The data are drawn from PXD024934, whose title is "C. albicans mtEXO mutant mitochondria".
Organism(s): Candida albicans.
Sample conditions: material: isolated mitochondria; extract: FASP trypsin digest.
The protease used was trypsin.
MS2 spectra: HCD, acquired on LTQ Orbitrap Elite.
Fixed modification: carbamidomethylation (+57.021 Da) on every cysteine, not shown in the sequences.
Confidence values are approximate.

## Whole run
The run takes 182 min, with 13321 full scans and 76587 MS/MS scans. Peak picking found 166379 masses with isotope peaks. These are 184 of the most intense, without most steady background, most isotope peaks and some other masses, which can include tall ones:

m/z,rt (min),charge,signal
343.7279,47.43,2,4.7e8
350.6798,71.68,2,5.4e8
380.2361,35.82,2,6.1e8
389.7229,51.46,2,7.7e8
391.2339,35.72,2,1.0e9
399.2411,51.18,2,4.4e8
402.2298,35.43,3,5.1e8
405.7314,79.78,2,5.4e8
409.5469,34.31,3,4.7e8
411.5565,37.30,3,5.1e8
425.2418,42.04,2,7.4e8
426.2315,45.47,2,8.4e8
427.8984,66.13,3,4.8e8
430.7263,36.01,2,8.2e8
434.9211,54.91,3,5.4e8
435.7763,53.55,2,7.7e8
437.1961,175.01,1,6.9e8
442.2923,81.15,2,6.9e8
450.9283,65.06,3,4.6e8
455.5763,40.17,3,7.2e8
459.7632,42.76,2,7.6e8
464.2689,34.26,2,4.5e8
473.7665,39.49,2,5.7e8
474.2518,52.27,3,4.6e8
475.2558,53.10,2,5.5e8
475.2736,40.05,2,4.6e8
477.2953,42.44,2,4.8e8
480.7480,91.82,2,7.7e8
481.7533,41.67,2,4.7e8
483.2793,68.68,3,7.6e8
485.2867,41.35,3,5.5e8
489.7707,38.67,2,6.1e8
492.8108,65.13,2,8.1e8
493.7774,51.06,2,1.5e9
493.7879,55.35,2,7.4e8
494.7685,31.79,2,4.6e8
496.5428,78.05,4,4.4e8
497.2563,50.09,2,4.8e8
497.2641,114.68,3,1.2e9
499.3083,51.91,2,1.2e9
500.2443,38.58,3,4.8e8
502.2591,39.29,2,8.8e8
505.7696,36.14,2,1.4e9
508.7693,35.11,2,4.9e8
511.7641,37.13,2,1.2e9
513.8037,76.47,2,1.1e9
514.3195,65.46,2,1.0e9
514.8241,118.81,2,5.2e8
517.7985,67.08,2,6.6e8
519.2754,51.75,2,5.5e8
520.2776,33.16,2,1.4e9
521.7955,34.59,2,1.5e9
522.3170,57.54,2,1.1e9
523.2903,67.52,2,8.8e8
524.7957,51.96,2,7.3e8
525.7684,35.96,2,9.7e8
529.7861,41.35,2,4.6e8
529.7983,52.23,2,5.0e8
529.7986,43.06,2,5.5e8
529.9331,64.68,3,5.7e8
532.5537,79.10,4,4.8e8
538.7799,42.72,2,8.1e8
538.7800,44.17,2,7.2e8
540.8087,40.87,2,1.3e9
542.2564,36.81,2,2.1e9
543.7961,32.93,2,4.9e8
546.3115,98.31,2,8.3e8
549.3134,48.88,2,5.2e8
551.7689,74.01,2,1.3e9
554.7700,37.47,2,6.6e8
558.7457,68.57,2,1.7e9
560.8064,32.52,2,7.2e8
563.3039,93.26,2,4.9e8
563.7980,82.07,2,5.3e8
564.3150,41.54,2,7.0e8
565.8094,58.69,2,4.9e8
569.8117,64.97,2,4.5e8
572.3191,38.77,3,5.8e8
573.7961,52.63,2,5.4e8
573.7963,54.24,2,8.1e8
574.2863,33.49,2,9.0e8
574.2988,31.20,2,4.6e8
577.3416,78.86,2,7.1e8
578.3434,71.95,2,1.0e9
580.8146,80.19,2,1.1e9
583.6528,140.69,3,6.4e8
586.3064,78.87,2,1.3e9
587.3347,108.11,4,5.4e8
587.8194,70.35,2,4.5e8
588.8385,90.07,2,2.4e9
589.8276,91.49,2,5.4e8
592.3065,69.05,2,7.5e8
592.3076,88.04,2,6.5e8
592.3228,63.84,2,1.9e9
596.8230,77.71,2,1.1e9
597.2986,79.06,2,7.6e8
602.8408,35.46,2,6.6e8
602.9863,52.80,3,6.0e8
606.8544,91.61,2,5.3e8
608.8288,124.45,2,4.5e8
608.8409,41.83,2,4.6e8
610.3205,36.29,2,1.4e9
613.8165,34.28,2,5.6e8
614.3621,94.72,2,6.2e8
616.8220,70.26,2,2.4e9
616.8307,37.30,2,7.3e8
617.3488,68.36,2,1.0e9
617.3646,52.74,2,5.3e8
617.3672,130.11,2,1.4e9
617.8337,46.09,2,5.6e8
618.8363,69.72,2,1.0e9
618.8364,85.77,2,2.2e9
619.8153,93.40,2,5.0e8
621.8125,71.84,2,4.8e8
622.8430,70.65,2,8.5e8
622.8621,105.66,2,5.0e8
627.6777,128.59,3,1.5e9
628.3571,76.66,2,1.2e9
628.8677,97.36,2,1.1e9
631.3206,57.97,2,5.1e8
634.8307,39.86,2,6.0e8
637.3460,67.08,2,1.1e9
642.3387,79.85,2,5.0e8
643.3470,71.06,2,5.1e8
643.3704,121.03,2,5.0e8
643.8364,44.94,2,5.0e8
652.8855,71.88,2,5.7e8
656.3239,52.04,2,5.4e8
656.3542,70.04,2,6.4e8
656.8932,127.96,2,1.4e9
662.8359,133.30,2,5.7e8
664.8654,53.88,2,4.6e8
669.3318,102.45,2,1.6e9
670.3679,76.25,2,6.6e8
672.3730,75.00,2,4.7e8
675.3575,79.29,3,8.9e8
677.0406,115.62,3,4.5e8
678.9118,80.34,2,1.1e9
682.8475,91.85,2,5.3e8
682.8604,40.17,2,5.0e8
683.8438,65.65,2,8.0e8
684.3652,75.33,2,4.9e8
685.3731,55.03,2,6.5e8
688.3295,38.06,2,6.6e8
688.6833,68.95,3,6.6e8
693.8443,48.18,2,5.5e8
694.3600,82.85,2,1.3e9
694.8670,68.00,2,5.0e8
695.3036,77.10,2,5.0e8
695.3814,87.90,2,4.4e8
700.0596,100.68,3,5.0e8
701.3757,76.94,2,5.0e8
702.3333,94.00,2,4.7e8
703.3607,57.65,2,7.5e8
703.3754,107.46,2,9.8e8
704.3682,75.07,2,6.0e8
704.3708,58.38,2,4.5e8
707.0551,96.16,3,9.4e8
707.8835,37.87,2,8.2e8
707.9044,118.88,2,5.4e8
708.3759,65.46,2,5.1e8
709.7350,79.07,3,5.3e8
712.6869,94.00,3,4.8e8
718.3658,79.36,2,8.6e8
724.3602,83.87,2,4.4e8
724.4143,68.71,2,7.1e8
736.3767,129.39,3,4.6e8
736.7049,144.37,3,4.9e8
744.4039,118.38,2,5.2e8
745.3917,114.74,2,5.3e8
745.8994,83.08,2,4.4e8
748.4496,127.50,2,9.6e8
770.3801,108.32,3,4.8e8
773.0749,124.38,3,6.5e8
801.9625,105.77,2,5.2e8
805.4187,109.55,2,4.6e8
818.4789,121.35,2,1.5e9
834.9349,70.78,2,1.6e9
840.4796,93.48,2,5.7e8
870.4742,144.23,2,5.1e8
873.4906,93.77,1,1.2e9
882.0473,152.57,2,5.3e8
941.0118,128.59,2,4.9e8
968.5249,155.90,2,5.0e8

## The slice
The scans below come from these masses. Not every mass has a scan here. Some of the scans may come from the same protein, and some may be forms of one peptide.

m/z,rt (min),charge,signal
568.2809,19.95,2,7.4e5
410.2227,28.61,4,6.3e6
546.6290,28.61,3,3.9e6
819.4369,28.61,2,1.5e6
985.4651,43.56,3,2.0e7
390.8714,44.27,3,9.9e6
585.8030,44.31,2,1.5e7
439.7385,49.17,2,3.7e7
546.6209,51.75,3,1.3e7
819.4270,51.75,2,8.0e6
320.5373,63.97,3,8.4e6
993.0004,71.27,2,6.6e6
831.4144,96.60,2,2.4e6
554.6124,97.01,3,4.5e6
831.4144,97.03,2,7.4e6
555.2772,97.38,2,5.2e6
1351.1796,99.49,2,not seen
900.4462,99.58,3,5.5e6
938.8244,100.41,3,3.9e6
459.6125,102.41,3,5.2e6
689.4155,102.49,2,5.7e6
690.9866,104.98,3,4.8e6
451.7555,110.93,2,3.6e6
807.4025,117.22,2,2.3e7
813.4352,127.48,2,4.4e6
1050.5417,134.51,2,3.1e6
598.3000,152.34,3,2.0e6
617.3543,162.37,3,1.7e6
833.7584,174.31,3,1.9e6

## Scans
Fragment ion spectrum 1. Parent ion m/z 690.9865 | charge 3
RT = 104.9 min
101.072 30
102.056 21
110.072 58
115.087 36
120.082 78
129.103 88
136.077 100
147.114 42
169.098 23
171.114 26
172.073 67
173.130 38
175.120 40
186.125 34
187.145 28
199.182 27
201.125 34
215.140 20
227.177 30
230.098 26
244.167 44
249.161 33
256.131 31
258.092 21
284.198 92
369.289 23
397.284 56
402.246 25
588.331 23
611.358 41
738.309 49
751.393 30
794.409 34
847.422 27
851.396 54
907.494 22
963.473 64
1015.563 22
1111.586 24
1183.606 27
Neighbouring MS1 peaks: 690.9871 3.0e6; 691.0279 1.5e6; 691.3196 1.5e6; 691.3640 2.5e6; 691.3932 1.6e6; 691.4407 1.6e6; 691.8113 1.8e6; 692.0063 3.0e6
Interpreted peaks:
y1 +R	175.120
y4 +GGI	402.246
y5 +W	588.331
y6 +Y	751.393
y8 +PD	963.473
b6	738.309
b7 +I	851.396
a2	201.125
imm(Q)	101.072
imm(E)	102.056
imm(H)	110.072
imm(Y)	136.077
Hits:
* DLQDHEIPCPDYWGGIR	good
From: pyridoxal 5'-phosphate synthase (PDX3, A0A1D8PSU2)

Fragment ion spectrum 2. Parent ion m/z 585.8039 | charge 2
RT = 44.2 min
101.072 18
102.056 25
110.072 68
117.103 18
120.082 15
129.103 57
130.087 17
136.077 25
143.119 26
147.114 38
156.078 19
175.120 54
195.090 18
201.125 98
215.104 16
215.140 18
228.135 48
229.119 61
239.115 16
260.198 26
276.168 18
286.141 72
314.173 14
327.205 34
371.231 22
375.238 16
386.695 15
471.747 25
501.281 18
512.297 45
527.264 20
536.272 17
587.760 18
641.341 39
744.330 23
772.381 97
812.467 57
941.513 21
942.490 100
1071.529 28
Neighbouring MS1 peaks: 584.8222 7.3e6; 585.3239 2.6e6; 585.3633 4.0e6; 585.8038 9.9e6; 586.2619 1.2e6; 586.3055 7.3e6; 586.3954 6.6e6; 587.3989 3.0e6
Interpreted peaks:
y1 +R	175.120
y2 +T	276.168
y3 +V	375.238
y4 +H	512.297
y5 +E	641.341
y6 +M	772.381
y6²⁺	386.695
y8 +GI	942.490
y8²⁺	471.747
y9 +E	1071.529
y9²⁺	536.272
b2 +VE	229.119
b3 +G	286.141
y9-H2O²⁺	527.264
a2	201.125
imm(E)	102.056
imm(H)	110.072
Hits:
* VEGIMEHVTR	firm
From: pyridoxal 5'-phosphate synthase (PDX3, A0A1D8PSU2)

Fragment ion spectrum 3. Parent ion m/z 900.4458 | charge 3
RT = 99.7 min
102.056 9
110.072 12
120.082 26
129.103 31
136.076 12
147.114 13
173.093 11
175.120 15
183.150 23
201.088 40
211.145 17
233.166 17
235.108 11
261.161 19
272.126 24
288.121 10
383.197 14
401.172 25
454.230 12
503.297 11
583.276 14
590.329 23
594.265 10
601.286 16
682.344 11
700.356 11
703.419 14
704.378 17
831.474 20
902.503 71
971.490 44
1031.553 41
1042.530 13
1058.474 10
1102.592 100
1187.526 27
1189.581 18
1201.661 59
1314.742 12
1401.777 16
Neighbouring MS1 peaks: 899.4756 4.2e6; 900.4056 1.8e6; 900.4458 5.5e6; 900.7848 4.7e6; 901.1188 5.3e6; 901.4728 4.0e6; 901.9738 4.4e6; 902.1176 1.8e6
Interpreted peaks:
y1 +K	147.114
y8	971.490
y9 +A	1042.530
y10 +F	1189.581
b9	1058.474
b10 +E	1187.526
b10²⁺	594.265
y1-H2O	129.103
imm(E)	102.056
imm(F)	120.082
imm(Y)	136.076
Hits:
* REDPETTTQEPIIFAPATYQYTK	good
From: pyridoxal 5'-phosphate synthase (PDX3, A0A1D8PSU2)

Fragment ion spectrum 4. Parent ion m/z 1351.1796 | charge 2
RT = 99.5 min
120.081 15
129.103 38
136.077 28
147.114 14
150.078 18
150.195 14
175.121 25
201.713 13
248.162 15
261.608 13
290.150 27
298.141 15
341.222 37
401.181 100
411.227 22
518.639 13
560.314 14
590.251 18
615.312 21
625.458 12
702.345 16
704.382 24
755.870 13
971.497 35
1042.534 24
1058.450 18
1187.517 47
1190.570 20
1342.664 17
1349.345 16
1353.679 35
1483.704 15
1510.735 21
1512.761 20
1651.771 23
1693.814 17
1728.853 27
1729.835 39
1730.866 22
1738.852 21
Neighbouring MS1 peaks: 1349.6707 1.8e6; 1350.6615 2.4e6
Interpreted peaks:
y1 +K	147.114
y2 +T	248.162
y3 +Y	411.227
y5 +YQ	702.345
y8 +PAT	971.497
y9 +A	1042.534
b3 +RED	401.181
b10	1187.517
b13 +PII	1510.735
b13²⁺	755.870
b15 +FA	1728.853
y1-H2O	129.103
imm(F)	120.081
imm(Y)	136.077
Hits:
* REDPETTTQEPIIFAPATYQYTK at M+2	good
From: pyridoxal 5'-phosphate synthase (PDX3, A0A1D8PSU2)

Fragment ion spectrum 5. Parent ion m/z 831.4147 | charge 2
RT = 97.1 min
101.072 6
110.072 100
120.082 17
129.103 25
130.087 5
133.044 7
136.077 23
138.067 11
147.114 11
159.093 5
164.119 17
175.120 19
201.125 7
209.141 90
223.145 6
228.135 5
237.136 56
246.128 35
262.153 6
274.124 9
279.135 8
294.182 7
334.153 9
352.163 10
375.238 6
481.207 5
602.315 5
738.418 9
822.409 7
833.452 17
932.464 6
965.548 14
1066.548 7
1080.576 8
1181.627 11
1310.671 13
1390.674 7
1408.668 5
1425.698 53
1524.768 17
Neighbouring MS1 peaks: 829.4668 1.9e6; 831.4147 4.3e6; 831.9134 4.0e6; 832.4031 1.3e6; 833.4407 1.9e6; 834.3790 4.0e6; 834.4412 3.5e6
Interpreted peaks:
y1 +R	175.120
y2 +S	262.153
y3 +I	375.238
y6 +YSL	738.418
y8 +NL	965.548
y9 +D	1080.576
y10 +T	1181.627
y11 +E	1310.671
y12 +D	1425.698
y13 +V	1524.768
b2 +HV	237.136
b3 +D	352.163
b4 +E	481.207
y12-NH3	1408.668
b3-H2O	334.153
a2	209.141
precursor-H2O²⁺	822.409
SL internal	201.125
NL internal	228.135
imm(H)	110.072
imm(Y)	136.077
Hits:
* HVDETDNLYSLISR	firm
From: Eukaryotic translation initiation factor 5B (FUN12, Q5A782)

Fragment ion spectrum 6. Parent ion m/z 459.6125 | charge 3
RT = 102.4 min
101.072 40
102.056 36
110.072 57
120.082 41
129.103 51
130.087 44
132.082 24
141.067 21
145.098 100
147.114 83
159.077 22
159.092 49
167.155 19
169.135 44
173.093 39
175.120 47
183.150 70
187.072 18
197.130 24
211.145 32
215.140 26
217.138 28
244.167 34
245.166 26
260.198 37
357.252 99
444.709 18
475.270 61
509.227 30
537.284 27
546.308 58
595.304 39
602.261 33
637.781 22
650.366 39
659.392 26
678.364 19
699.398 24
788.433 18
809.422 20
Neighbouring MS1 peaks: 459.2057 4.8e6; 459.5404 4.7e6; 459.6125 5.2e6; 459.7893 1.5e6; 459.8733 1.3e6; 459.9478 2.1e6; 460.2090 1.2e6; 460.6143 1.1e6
Interpreted peaks:
y1 +K	147.114
y2 +I	260.198
y3 +P	357.252
y1-H2O	129.103
y1-NH3	130.087
b4-H2O	475.270
b5-H2O	546.308
b6-H2O	659.392
b7-H2O	788.433
a1	102.056
a2	215.140
imm(H)	110.072
Hits:
* ELIHALETLPIK	good
From: Transcription factor IWS1 (IWS1, Q5AAR0)

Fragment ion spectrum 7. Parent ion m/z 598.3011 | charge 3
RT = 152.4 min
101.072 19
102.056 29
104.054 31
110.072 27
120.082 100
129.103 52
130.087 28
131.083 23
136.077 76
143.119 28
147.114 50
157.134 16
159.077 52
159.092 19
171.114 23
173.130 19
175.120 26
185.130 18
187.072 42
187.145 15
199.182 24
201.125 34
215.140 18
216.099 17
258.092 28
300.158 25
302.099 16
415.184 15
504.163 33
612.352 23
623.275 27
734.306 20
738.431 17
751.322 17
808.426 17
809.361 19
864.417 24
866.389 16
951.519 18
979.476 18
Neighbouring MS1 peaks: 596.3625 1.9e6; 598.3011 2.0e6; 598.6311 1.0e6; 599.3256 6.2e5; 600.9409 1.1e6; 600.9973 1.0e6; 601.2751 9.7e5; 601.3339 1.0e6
Interpreted peaks:
y1 +K	147.114
y5	623.275
y7 +LQ	864.417
b2 +DA	187.072
b3 +L	300.158
y1-H2O	129.103
y1-NH3	130.087
y6-NH3	734.306
a2	159.077
ADD internal	302.099
LADD internal	415.184
imm(Q)	101.072
imm(E)	102.056
imm(M)	104.054
Hits:
* DALADDITLLQSEMEK at M+1	good
From: OPA3-like protein (CAALFM_C303270WA, Q5AEE2)

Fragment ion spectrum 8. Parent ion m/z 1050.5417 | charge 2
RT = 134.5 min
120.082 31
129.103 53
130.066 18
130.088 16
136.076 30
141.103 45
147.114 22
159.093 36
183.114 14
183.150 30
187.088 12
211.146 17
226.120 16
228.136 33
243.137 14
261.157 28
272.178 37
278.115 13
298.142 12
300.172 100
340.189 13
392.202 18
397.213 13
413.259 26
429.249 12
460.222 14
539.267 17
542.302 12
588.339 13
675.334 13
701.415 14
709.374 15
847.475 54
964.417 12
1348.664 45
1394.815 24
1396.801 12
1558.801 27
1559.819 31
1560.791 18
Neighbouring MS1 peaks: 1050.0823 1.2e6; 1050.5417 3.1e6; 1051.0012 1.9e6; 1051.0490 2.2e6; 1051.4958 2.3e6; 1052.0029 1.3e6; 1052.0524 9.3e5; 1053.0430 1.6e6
Interpreted peaks:
y1 +K	147.114
y7	847.475
y12	1348.664
y14 +PL	1558.801
b2 +LW	300.172
b3 +L	413.259
b4 +E	542.302
y1-H2O	129.103
y1-NH3	130.088
a2	272.178
PL-CO internal	183.150
PL internal	211.146
LE internal	243.137
LEP internal	340.189
LPDA internal	397.213
PAYQ internal	460.222
imm(Y)	136.076
imm(W)	159.093
Hits:
* LWLEPLPDASMPAYQIQK	fair
From: Transcription factor IWS1 (IWS1, Q5AAR0), if the peptide is right

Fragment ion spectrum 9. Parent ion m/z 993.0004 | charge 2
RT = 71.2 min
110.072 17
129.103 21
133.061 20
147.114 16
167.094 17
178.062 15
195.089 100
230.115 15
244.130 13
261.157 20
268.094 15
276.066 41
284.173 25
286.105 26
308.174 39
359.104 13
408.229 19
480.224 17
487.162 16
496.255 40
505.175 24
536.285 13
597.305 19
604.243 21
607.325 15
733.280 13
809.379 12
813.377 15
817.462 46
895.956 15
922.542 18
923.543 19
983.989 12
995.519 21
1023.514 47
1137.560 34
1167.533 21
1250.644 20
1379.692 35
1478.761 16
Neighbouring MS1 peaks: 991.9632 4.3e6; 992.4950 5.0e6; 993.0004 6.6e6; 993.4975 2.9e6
Interpreted peaks:
y1 +K	147.114
y2 +N	261.157
y3 +F	408.229
y4 +Q	536.285
y5 +A	607.325
y7 +PL	817.462
b2 +GH	195.089
b3 +L	308.174
b5 +GD	480.224
b8 +TEV	809.379
b11 +DKD	1167.533
y1-H2O	129.103
y2-NH3	244.130
a2	167.094
precursor-NH3²⁺	983.989
imm(H)	110.072
Hits:
* GHLGDTEVDKDPLAQFNK at M+1	firm
From: pyridoxal 5'-phosphate synthase (PDX3, A0A1D8PSU2)

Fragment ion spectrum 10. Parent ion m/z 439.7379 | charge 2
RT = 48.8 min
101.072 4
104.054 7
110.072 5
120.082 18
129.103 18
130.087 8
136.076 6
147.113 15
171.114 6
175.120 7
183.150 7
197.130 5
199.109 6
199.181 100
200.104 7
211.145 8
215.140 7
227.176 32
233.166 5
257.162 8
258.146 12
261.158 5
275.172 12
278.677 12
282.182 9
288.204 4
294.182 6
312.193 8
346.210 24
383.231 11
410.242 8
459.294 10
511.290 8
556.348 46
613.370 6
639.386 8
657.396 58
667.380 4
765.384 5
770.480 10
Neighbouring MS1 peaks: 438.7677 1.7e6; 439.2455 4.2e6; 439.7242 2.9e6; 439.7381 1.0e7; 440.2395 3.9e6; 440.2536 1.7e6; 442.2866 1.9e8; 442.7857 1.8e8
Interpreted peaks:
y1 +K	147.113
y2 +N	261.158
y6	765.384
b2 +LI	227.176
y1-H2O	129.103
y1-NH3	130.087
a2	199.181
imm(F)	120.082
Hits:
* LIEFDNK	fair
From: H/ACA ribonucleoprotein complex subunit CBF5 (CBF5, O43101), if the peptide is right

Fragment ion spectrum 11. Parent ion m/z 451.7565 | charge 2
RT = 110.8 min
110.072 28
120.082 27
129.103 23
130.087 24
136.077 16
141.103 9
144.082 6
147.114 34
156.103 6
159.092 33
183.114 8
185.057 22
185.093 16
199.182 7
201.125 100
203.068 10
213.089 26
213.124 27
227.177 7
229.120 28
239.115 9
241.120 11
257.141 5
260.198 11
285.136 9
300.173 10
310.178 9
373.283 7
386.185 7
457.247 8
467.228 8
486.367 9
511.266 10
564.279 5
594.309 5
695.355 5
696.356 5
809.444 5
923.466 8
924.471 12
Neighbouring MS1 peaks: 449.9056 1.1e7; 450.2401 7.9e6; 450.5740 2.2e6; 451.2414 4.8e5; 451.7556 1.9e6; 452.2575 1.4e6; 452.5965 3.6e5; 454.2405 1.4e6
Interpreted peaks:
y1 +K	147.114
y2 +I	260.198
y3 +L	373.283
y4 +L	486.367
y1-H2O	129.103
y1-NH3	130.087
a2	203.068
imm(W)	159.092
Hits:
* DDWLLIK	firm
From: Eukaryotic translation initiation factor 5B (FUN12, Q5A782)

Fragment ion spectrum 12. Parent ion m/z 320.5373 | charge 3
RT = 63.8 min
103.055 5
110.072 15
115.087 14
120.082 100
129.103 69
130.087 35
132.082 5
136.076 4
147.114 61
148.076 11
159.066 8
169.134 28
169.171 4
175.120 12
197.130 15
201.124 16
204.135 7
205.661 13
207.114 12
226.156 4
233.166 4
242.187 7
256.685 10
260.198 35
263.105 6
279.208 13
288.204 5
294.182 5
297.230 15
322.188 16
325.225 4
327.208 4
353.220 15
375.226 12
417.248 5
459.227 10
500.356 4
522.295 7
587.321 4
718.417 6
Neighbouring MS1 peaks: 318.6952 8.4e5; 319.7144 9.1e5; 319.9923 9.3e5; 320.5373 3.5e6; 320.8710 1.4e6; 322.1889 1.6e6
Interpreted peaks:
y1 +K	147.114
y2 +I	260.198
y3 +D	375.226
y4 +F	522.295
y6 +PV	718.417
b2 +LK	242.187
y1-H2O	129.103
y1-NH3	130.087
PV-CO internal	169.134
PV internal	197.130
KP internal	226.156
FD internal	263.105
KPV internal	325.225
PVFD internal	459.227
imm(F)	120.082
Hits:
* LKPVFDIK	firm
From: Eukaryotic translation initiation factor 5B (FUN12, Q5A782)

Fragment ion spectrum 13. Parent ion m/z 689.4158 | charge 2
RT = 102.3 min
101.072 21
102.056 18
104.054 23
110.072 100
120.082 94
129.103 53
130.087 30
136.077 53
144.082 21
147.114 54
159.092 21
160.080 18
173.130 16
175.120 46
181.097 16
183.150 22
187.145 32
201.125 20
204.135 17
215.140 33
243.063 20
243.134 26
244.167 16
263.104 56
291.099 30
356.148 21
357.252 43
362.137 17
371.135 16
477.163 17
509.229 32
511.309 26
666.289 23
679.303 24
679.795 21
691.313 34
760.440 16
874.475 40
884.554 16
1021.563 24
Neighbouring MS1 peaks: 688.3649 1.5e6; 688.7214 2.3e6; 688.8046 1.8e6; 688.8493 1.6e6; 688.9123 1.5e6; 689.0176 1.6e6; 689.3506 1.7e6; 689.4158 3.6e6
Interpreted peaks:
y1 +K	147.114
y3 +PI	357.252
y8	884.554
y9²⁺ +H	511.309
b2 +EL	243.134
y1-H2O	129.103
y1-NH3	130.087
a1	102.056
a2	215.140
imm(H)	110.072
Hits:
* ELIHALETLPIK at M+1	fair
From: Transcription factor IWS1 (IWS1, Q5AAR0), if the peptide is right

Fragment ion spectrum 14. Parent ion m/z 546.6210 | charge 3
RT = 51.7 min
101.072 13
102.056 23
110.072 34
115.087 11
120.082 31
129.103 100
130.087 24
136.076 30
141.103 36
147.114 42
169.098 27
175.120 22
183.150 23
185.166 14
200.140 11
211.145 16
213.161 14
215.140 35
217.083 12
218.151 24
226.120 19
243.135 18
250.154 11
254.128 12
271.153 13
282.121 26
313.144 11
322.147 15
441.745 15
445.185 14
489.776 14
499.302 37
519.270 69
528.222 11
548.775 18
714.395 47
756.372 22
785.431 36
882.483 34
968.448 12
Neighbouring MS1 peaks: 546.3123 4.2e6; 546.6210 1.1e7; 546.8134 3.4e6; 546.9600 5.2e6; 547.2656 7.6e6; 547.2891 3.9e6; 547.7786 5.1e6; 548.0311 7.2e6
Interpreted peaks:
y1 +R	175.120
y4 +PLN	499.302
y4²⁺	250.154
y7 +GSA	714.395
y8 +A	785.431
y9 +P	882.483
y9²⁺	441.745
b3 +SGH	282.121
b4 +Y	445.185
b6²⁺ +TP	322.147
b7 +I	756.372
y2-H2O	271.153
y10-NH3²⁺	489.776
b5-H2O	528.222
b6-H2O²⁺	313.144
a3	254.128
PAG internal	226.120
imm(H)	110.072
imm(Y)	136.076
Hits:
* SGHYTPIPAGSAPLNR	firm
From: H/ACA ribonucleoprotein complex subunit CBF5 (CBF5, O43101)

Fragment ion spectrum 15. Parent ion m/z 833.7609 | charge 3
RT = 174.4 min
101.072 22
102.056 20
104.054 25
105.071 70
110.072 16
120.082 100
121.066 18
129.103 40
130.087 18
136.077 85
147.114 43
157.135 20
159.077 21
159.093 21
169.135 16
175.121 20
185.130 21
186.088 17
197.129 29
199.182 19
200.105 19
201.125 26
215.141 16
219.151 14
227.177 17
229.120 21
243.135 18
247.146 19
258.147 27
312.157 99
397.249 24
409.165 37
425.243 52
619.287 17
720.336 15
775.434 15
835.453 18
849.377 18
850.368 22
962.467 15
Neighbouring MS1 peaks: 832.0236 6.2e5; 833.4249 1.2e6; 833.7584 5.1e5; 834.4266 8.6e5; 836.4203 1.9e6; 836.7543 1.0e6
Interpreted peaks: none made
Hits: unknown

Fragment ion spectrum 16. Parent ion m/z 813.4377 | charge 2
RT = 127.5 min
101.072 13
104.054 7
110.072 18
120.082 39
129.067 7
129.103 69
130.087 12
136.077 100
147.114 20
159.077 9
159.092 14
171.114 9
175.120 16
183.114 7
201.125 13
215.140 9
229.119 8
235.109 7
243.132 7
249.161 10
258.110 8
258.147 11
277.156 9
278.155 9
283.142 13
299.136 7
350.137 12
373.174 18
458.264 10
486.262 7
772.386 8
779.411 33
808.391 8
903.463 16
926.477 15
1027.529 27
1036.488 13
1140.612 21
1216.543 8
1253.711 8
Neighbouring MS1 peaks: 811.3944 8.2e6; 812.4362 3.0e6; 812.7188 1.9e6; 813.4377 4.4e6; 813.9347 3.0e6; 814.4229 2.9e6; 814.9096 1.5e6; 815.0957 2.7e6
Interpreted peaks:
y1 +R	175.120
y7	779.411
y8 +F	926.477
y9 +T	1027.529
y10 +I	1140.612
y11 +I	1253.711
b2 +LG	171.114
b3 +S	258.147
b4 +D	373.174
b5 +I	486.262
a5	458.264
imm(F)	120.082
Hits:
* LGSDIITFPSAFTTR	firm
From: Hydrolase (NIT2, A0A1D8PTV6)

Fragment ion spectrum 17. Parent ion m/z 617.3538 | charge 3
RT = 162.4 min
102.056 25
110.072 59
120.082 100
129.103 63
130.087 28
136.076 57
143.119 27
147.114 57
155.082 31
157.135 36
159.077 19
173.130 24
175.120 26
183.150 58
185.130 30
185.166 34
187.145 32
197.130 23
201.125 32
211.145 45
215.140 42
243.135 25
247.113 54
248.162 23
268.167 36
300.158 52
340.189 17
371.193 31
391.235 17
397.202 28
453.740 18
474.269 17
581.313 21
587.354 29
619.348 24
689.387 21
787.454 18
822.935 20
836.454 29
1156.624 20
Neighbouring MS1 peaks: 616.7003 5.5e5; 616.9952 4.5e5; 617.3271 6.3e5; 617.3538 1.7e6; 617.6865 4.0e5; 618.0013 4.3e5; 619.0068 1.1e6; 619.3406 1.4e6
Interpreted peaks:
y1 +R	175.120
y4 +EAV	474.269
y5 +L	587.354
y10	1156.624
b3 +ADL	300.158
b4 +A	371.193
a2	159.077
imm(E)	102.056
Hits:
* ADLAIPILDNNLLEAVR	good
From: Transcription factor IWS1 (IWS1, Q5AAR0)

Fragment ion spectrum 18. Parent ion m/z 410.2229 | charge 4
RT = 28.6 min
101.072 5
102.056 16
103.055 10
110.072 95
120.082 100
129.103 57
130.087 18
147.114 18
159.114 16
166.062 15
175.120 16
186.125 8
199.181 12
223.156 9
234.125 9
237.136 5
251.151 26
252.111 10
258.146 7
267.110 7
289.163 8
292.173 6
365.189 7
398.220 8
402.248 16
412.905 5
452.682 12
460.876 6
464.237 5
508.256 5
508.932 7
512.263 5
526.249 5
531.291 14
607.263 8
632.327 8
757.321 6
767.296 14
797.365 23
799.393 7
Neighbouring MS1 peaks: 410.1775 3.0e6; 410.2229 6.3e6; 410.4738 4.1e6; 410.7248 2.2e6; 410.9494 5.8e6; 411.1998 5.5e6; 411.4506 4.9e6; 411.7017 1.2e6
Interpreted peaks:
y1 +R	175.120
y2 +N	289.163
y3 +L	402.248
y4 +E	531.291
y12³⁺	508.932
b2 +LH	251.151
b4 +EQ	508.256
a2	223.156
imm(Q)	101.072
imm(E)	102.056
imm(H)	110.072
Hits:
* LHEQLKDDKELNR	firm
From: H/ACA ribonucleoprotein complex subunit CBF5 (CBF5, O43101)

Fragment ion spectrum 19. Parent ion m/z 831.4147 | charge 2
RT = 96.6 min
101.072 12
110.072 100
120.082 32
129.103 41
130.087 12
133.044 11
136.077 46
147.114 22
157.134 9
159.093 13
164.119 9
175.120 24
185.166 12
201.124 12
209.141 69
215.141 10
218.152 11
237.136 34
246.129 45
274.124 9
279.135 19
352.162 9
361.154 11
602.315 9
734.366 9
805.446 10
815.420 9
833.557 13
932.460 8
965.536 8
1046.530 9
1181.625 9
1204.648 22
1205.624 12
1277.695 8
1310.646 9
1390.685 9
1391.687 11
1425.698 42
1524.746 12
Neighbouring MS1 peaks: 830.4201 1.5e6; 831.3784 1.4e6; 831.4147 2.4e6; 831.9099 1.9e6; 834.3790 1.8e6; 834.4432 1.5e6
Same precursor as scan 5. Shared peaks include that scan's b2, b3, y1, y8, y10, y11, y12 and y13.
Interpreted peaks:
y1 +R	175.120
y8	965.536
y10 +TD	1181.625
y11 +E	1310.646
y12 +D	1425.698
y13 +V	1524.746
b2 +HV	237.136
b3 +D	352.162
a2	209.141
SL internal	201.124
imm(H)	110.072
imm(Y)	136.077
Hits:
* HVDETDNLYSLISR	good
From: Eukaryotic translation initiation factor 5B (FUN12, Q5A782)

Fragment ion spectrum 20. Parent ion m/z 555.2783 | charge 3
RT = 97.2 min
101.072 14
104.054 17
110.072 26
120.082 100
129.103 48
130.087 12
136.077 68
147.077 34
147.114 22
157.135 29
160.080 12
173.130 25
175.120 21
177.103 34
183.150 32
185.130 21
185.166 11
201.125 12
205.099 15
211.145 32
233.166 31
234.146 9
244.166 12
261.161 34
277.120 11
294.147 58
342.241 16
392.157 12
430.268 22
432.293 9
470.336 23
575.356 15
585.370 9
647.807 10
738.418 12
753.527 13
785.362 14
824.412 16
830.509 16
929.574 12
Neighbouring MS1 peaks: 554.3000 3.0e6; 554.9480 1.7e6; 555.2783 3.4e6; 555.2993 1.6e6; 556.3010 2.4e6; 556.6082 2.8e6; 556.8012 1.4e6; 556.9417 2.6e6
Interpreted peaks:
y1 +R	175.120
y5	575.356
y6 +Y	738.418
imm(H)	110.072
imm(Y)	136.077
Hits:
* HVDETDNLYSLISR at M+2	tentative
* MALVLIDDEDSEVSK	speculative
* HVDETDN(deam)LYSLISR at M+1	speculative
From: Eukaryotic translation initiation factor 5B (FUN12, Q5A782), if the peptide is right

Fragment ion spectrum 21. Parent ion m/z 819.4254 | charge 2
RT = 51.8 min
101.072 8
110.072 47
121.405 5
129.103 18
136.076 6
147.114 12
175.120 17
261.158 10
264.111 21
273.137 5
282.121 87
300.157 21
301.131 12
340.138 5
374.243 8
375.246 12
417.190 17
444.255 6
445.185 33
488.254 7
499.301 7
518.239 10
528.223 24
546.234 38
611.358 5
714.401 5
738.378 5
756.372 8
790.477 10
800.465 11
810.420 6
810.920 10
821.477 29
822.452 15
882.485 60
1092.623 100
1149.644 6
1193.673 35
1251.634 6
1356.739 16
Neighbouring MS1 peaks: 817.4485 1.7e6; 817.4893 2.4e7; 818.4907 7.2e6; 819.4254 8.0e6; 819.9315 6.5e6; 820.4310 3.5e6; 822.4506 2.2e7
The same neutral mass as scan 14, in a different charge state and at about the same time. The peaks in common include that scan's b3, b4, b7, y1, y4, y7 and y9.
Interpreted peaks:
y1 +R	175.120
y4 +PLN	499.301
y7 +GSA	714.401
y9 +PA	882.485
y11 +PI	1092.623
y12 +T	1193.673
y13 +Y	1356.739
b3 +SGH	282.121
b4 +Y	445.185
b5 +T	546.234
b7 +PI	756.372
b3-H2O	264.111
b5-H2O	528.223
a4	417.190
a5	518.239
precursor-H2O²⁺	810.420
precursor-NH3²⁺	810.920
HY-CO internal	273.137
HY internal	301.131
imm(H)	110.072
imm(Y)	136.076
Hits:
* SGHYTPIPAGSAPLNR	good
From: H/ACA ribonucleoprotein complex subunit CBF5 (CBF5, O43101)

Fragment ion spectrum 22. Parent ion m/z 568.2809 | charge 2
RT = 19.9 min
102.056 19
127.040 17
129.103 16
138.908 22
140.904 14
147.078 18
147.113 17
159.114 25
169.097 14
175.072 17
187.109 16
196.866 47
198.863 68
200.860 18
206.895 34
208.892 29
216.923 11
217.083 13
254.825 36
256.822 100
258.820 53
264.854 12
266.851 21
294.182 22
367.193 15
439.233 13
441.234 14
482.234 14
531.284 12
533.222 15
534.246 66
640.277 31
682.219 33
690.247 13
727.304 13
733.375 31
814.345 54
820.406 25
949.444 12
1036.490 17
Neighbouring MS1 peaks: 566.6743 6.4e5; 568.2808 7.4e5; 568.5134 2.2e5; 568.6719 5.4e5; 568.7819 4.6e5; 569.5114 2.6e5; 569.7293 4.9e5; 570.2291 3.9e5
Interpreted peaks:
y1 +K	147.113
y7	733.375
y7²⁺	367.193
y8 +S	820.406
y9 +E	949.444
y10 +S	1036.490
b2 +VS	187.109
y1-H2O	129.103
y5-H2O	531.284
b2-H2O	169.097
b5-H2O	482.234
a2	159.114
imm(E)	102.056
Hits:
* VSESPSETATK	firm
From: OPA3-like protein (CAALFM_C303270WA, Q5AEE2)

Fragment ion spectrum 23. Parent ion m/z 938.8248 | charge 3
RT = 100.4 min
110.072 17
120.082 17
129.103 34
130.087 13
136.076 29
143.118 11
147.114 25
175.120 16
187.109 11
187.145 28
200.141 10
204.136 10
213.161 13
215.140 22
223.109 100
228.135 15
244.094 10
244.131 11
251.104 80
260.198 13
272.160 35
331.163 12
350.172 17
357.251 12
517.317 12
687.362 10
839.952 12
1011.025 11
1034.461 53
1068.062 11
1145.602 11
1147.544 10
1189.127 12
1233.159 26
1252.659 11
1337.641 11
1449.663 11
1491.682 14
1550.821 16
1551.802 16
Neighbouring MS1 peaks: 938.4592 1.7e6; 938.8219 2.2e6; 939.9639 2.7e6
Interpreted peaks:
y1 +K	147.114
y2 +I	260.198
y4 +AW	517.317
y11	1252.659
y14 +PSN	1550.821
y15²⁺ +K	839.952
y18²⁺ +NLD	1011.025
y21²⁺ +GVI	1145.602
y22²⁺ +S	1189.127
b2 +SY	251.104
b3 +V	350.172
y1-H2O	129.103
y1-NH3	130.087
a2	223.109
VS internal	187.109
IN-CO internal	200.141
VI internal	213.161
IN internal	228.135
DK internal	244.131
VSSG internal	331.163
imm(H)	110.072
imm(Y)	136.076
Hits:
* SYVSSGVINLDKPSNPSSHEVVAWIK at M+1	good
From: H/ACA ribonucleoprotein complex subunit CBF5 (CBF5, O43101)

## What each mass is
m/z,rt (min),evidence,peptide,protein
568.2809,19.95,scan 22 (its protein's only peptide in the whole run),VSESPSETATK,OPA3-like protein (Q5AEE2) (rests on one peptide)
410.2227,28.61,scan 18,LHEQLKDDKELNR,CBF5
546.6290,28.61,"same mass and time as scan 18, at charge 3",LHEQLKDDKELNR,CBF5
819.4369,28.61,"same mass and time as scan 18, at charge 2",LHEQLKDDKELNR,CBF5
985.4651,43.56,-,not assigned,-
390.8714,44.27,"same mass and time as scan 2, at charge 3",VEGIMEHVTR,PDX3
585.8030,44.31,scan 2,VEGIMEHVTR,PDX3
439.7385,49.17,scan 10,LIEFDNK (uncertain),"CBF5, if the peptide is right"
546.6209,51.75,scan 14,SGHYTPIPAGSAPLNR,CBF5
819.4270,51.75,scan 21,SGHYTPIPAGSAPLNR,CBF5
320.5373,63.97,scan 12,LKPVFDIK,FUN12
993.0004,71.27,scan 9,GHLGDTEVDKDPLAQFNK at M+1,PDX3
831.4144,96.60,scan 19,HVDETDNLYSLISR,FUN12
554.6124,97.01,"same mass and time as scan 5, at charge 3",HVDETDNLYSLISR,FUN12
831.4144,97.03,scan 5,HVDETDNLYSLISR,FUN12
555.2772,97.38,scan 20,HVDETDNLYSLISR at M+2 (only a guess),"FUN12, if the peptide is right"
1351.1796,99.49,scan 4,REDPETTTQEPIIFAPATYQYTK at M+2,PDX3
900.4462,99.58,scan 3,REDPETTTQEPIIFAPATYQYTK,PDX3
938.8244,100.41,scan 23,SYVSSGVINLDKPSNPSSHEVVAWIK at M+1,CBF5
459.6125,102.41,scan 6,ELIHALETLPIK,IWS1
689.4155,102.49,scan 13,ELIHALETLPIK at M+1 (uncertain),"IWS1, if the peptide is right"
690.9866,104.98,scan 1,DLQDHEIPCPDYWGGIR,PDX3
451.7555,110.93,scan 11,DDWLLIK,FUN12
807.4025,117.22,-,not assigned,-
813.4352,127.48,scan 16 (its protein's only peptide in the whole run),LGSDIITFPSAFTTR,NIT2 (rests on one peptide)
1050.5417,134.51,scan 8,LWLEPLPDASMPAYQIQK (uncertain),"IWS1, if the peptide is right"
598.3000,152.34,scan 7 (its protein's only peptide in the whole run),DALADDITLLQSEMEK at M+1,OPA3-like protein (Q5AEE2) (rests on one peptide)
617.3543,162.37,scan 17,ADLAIPILDNNLLEAVR,IWS1
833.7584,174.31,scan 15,not assigned,-

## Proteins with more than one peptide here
- Scans 1, 2, 3, 4 and 9: 4 peptides of pyridoxal 5'-phosphate synthase (PDX3, A0A1D8PSU2). These scans cover residues 36-76, 159-168 and 214-230 of its 269 residues.
- Scans 5, 11, 12 and 19: 3 peptides of Eukaryotic translation initiation factor 5B (FUN12, Q5A782). These scans cover residues 971-984, 1002-1008 and 1010-1017 of its 1017 residues. Scan 20 may belong here too.
- Scans 6 and 17: 2 peptides of Transcription factor IWS1 (IWS1, Q5AAR0). These scans cover residues 198-214 and 233-244 of its 400 residues. Scans 8 and 13 may belong here too.
- Scans 7 and 22: 2 peptides of OPA3-like protein (CAALFM_C303270WA, Q5AEE2). These scans cover residues 109-124 and 141-151 of its 151 residues.
- Scans 14, 18, 21 and 23: 3 peptides of H/ACA ribonucleoprotein complex subunit CBF5 (CBF5, O43101). These scans cover residues 37-52, 56-81 and 130-142 of its 479 residues. Scan 10 may belong here too.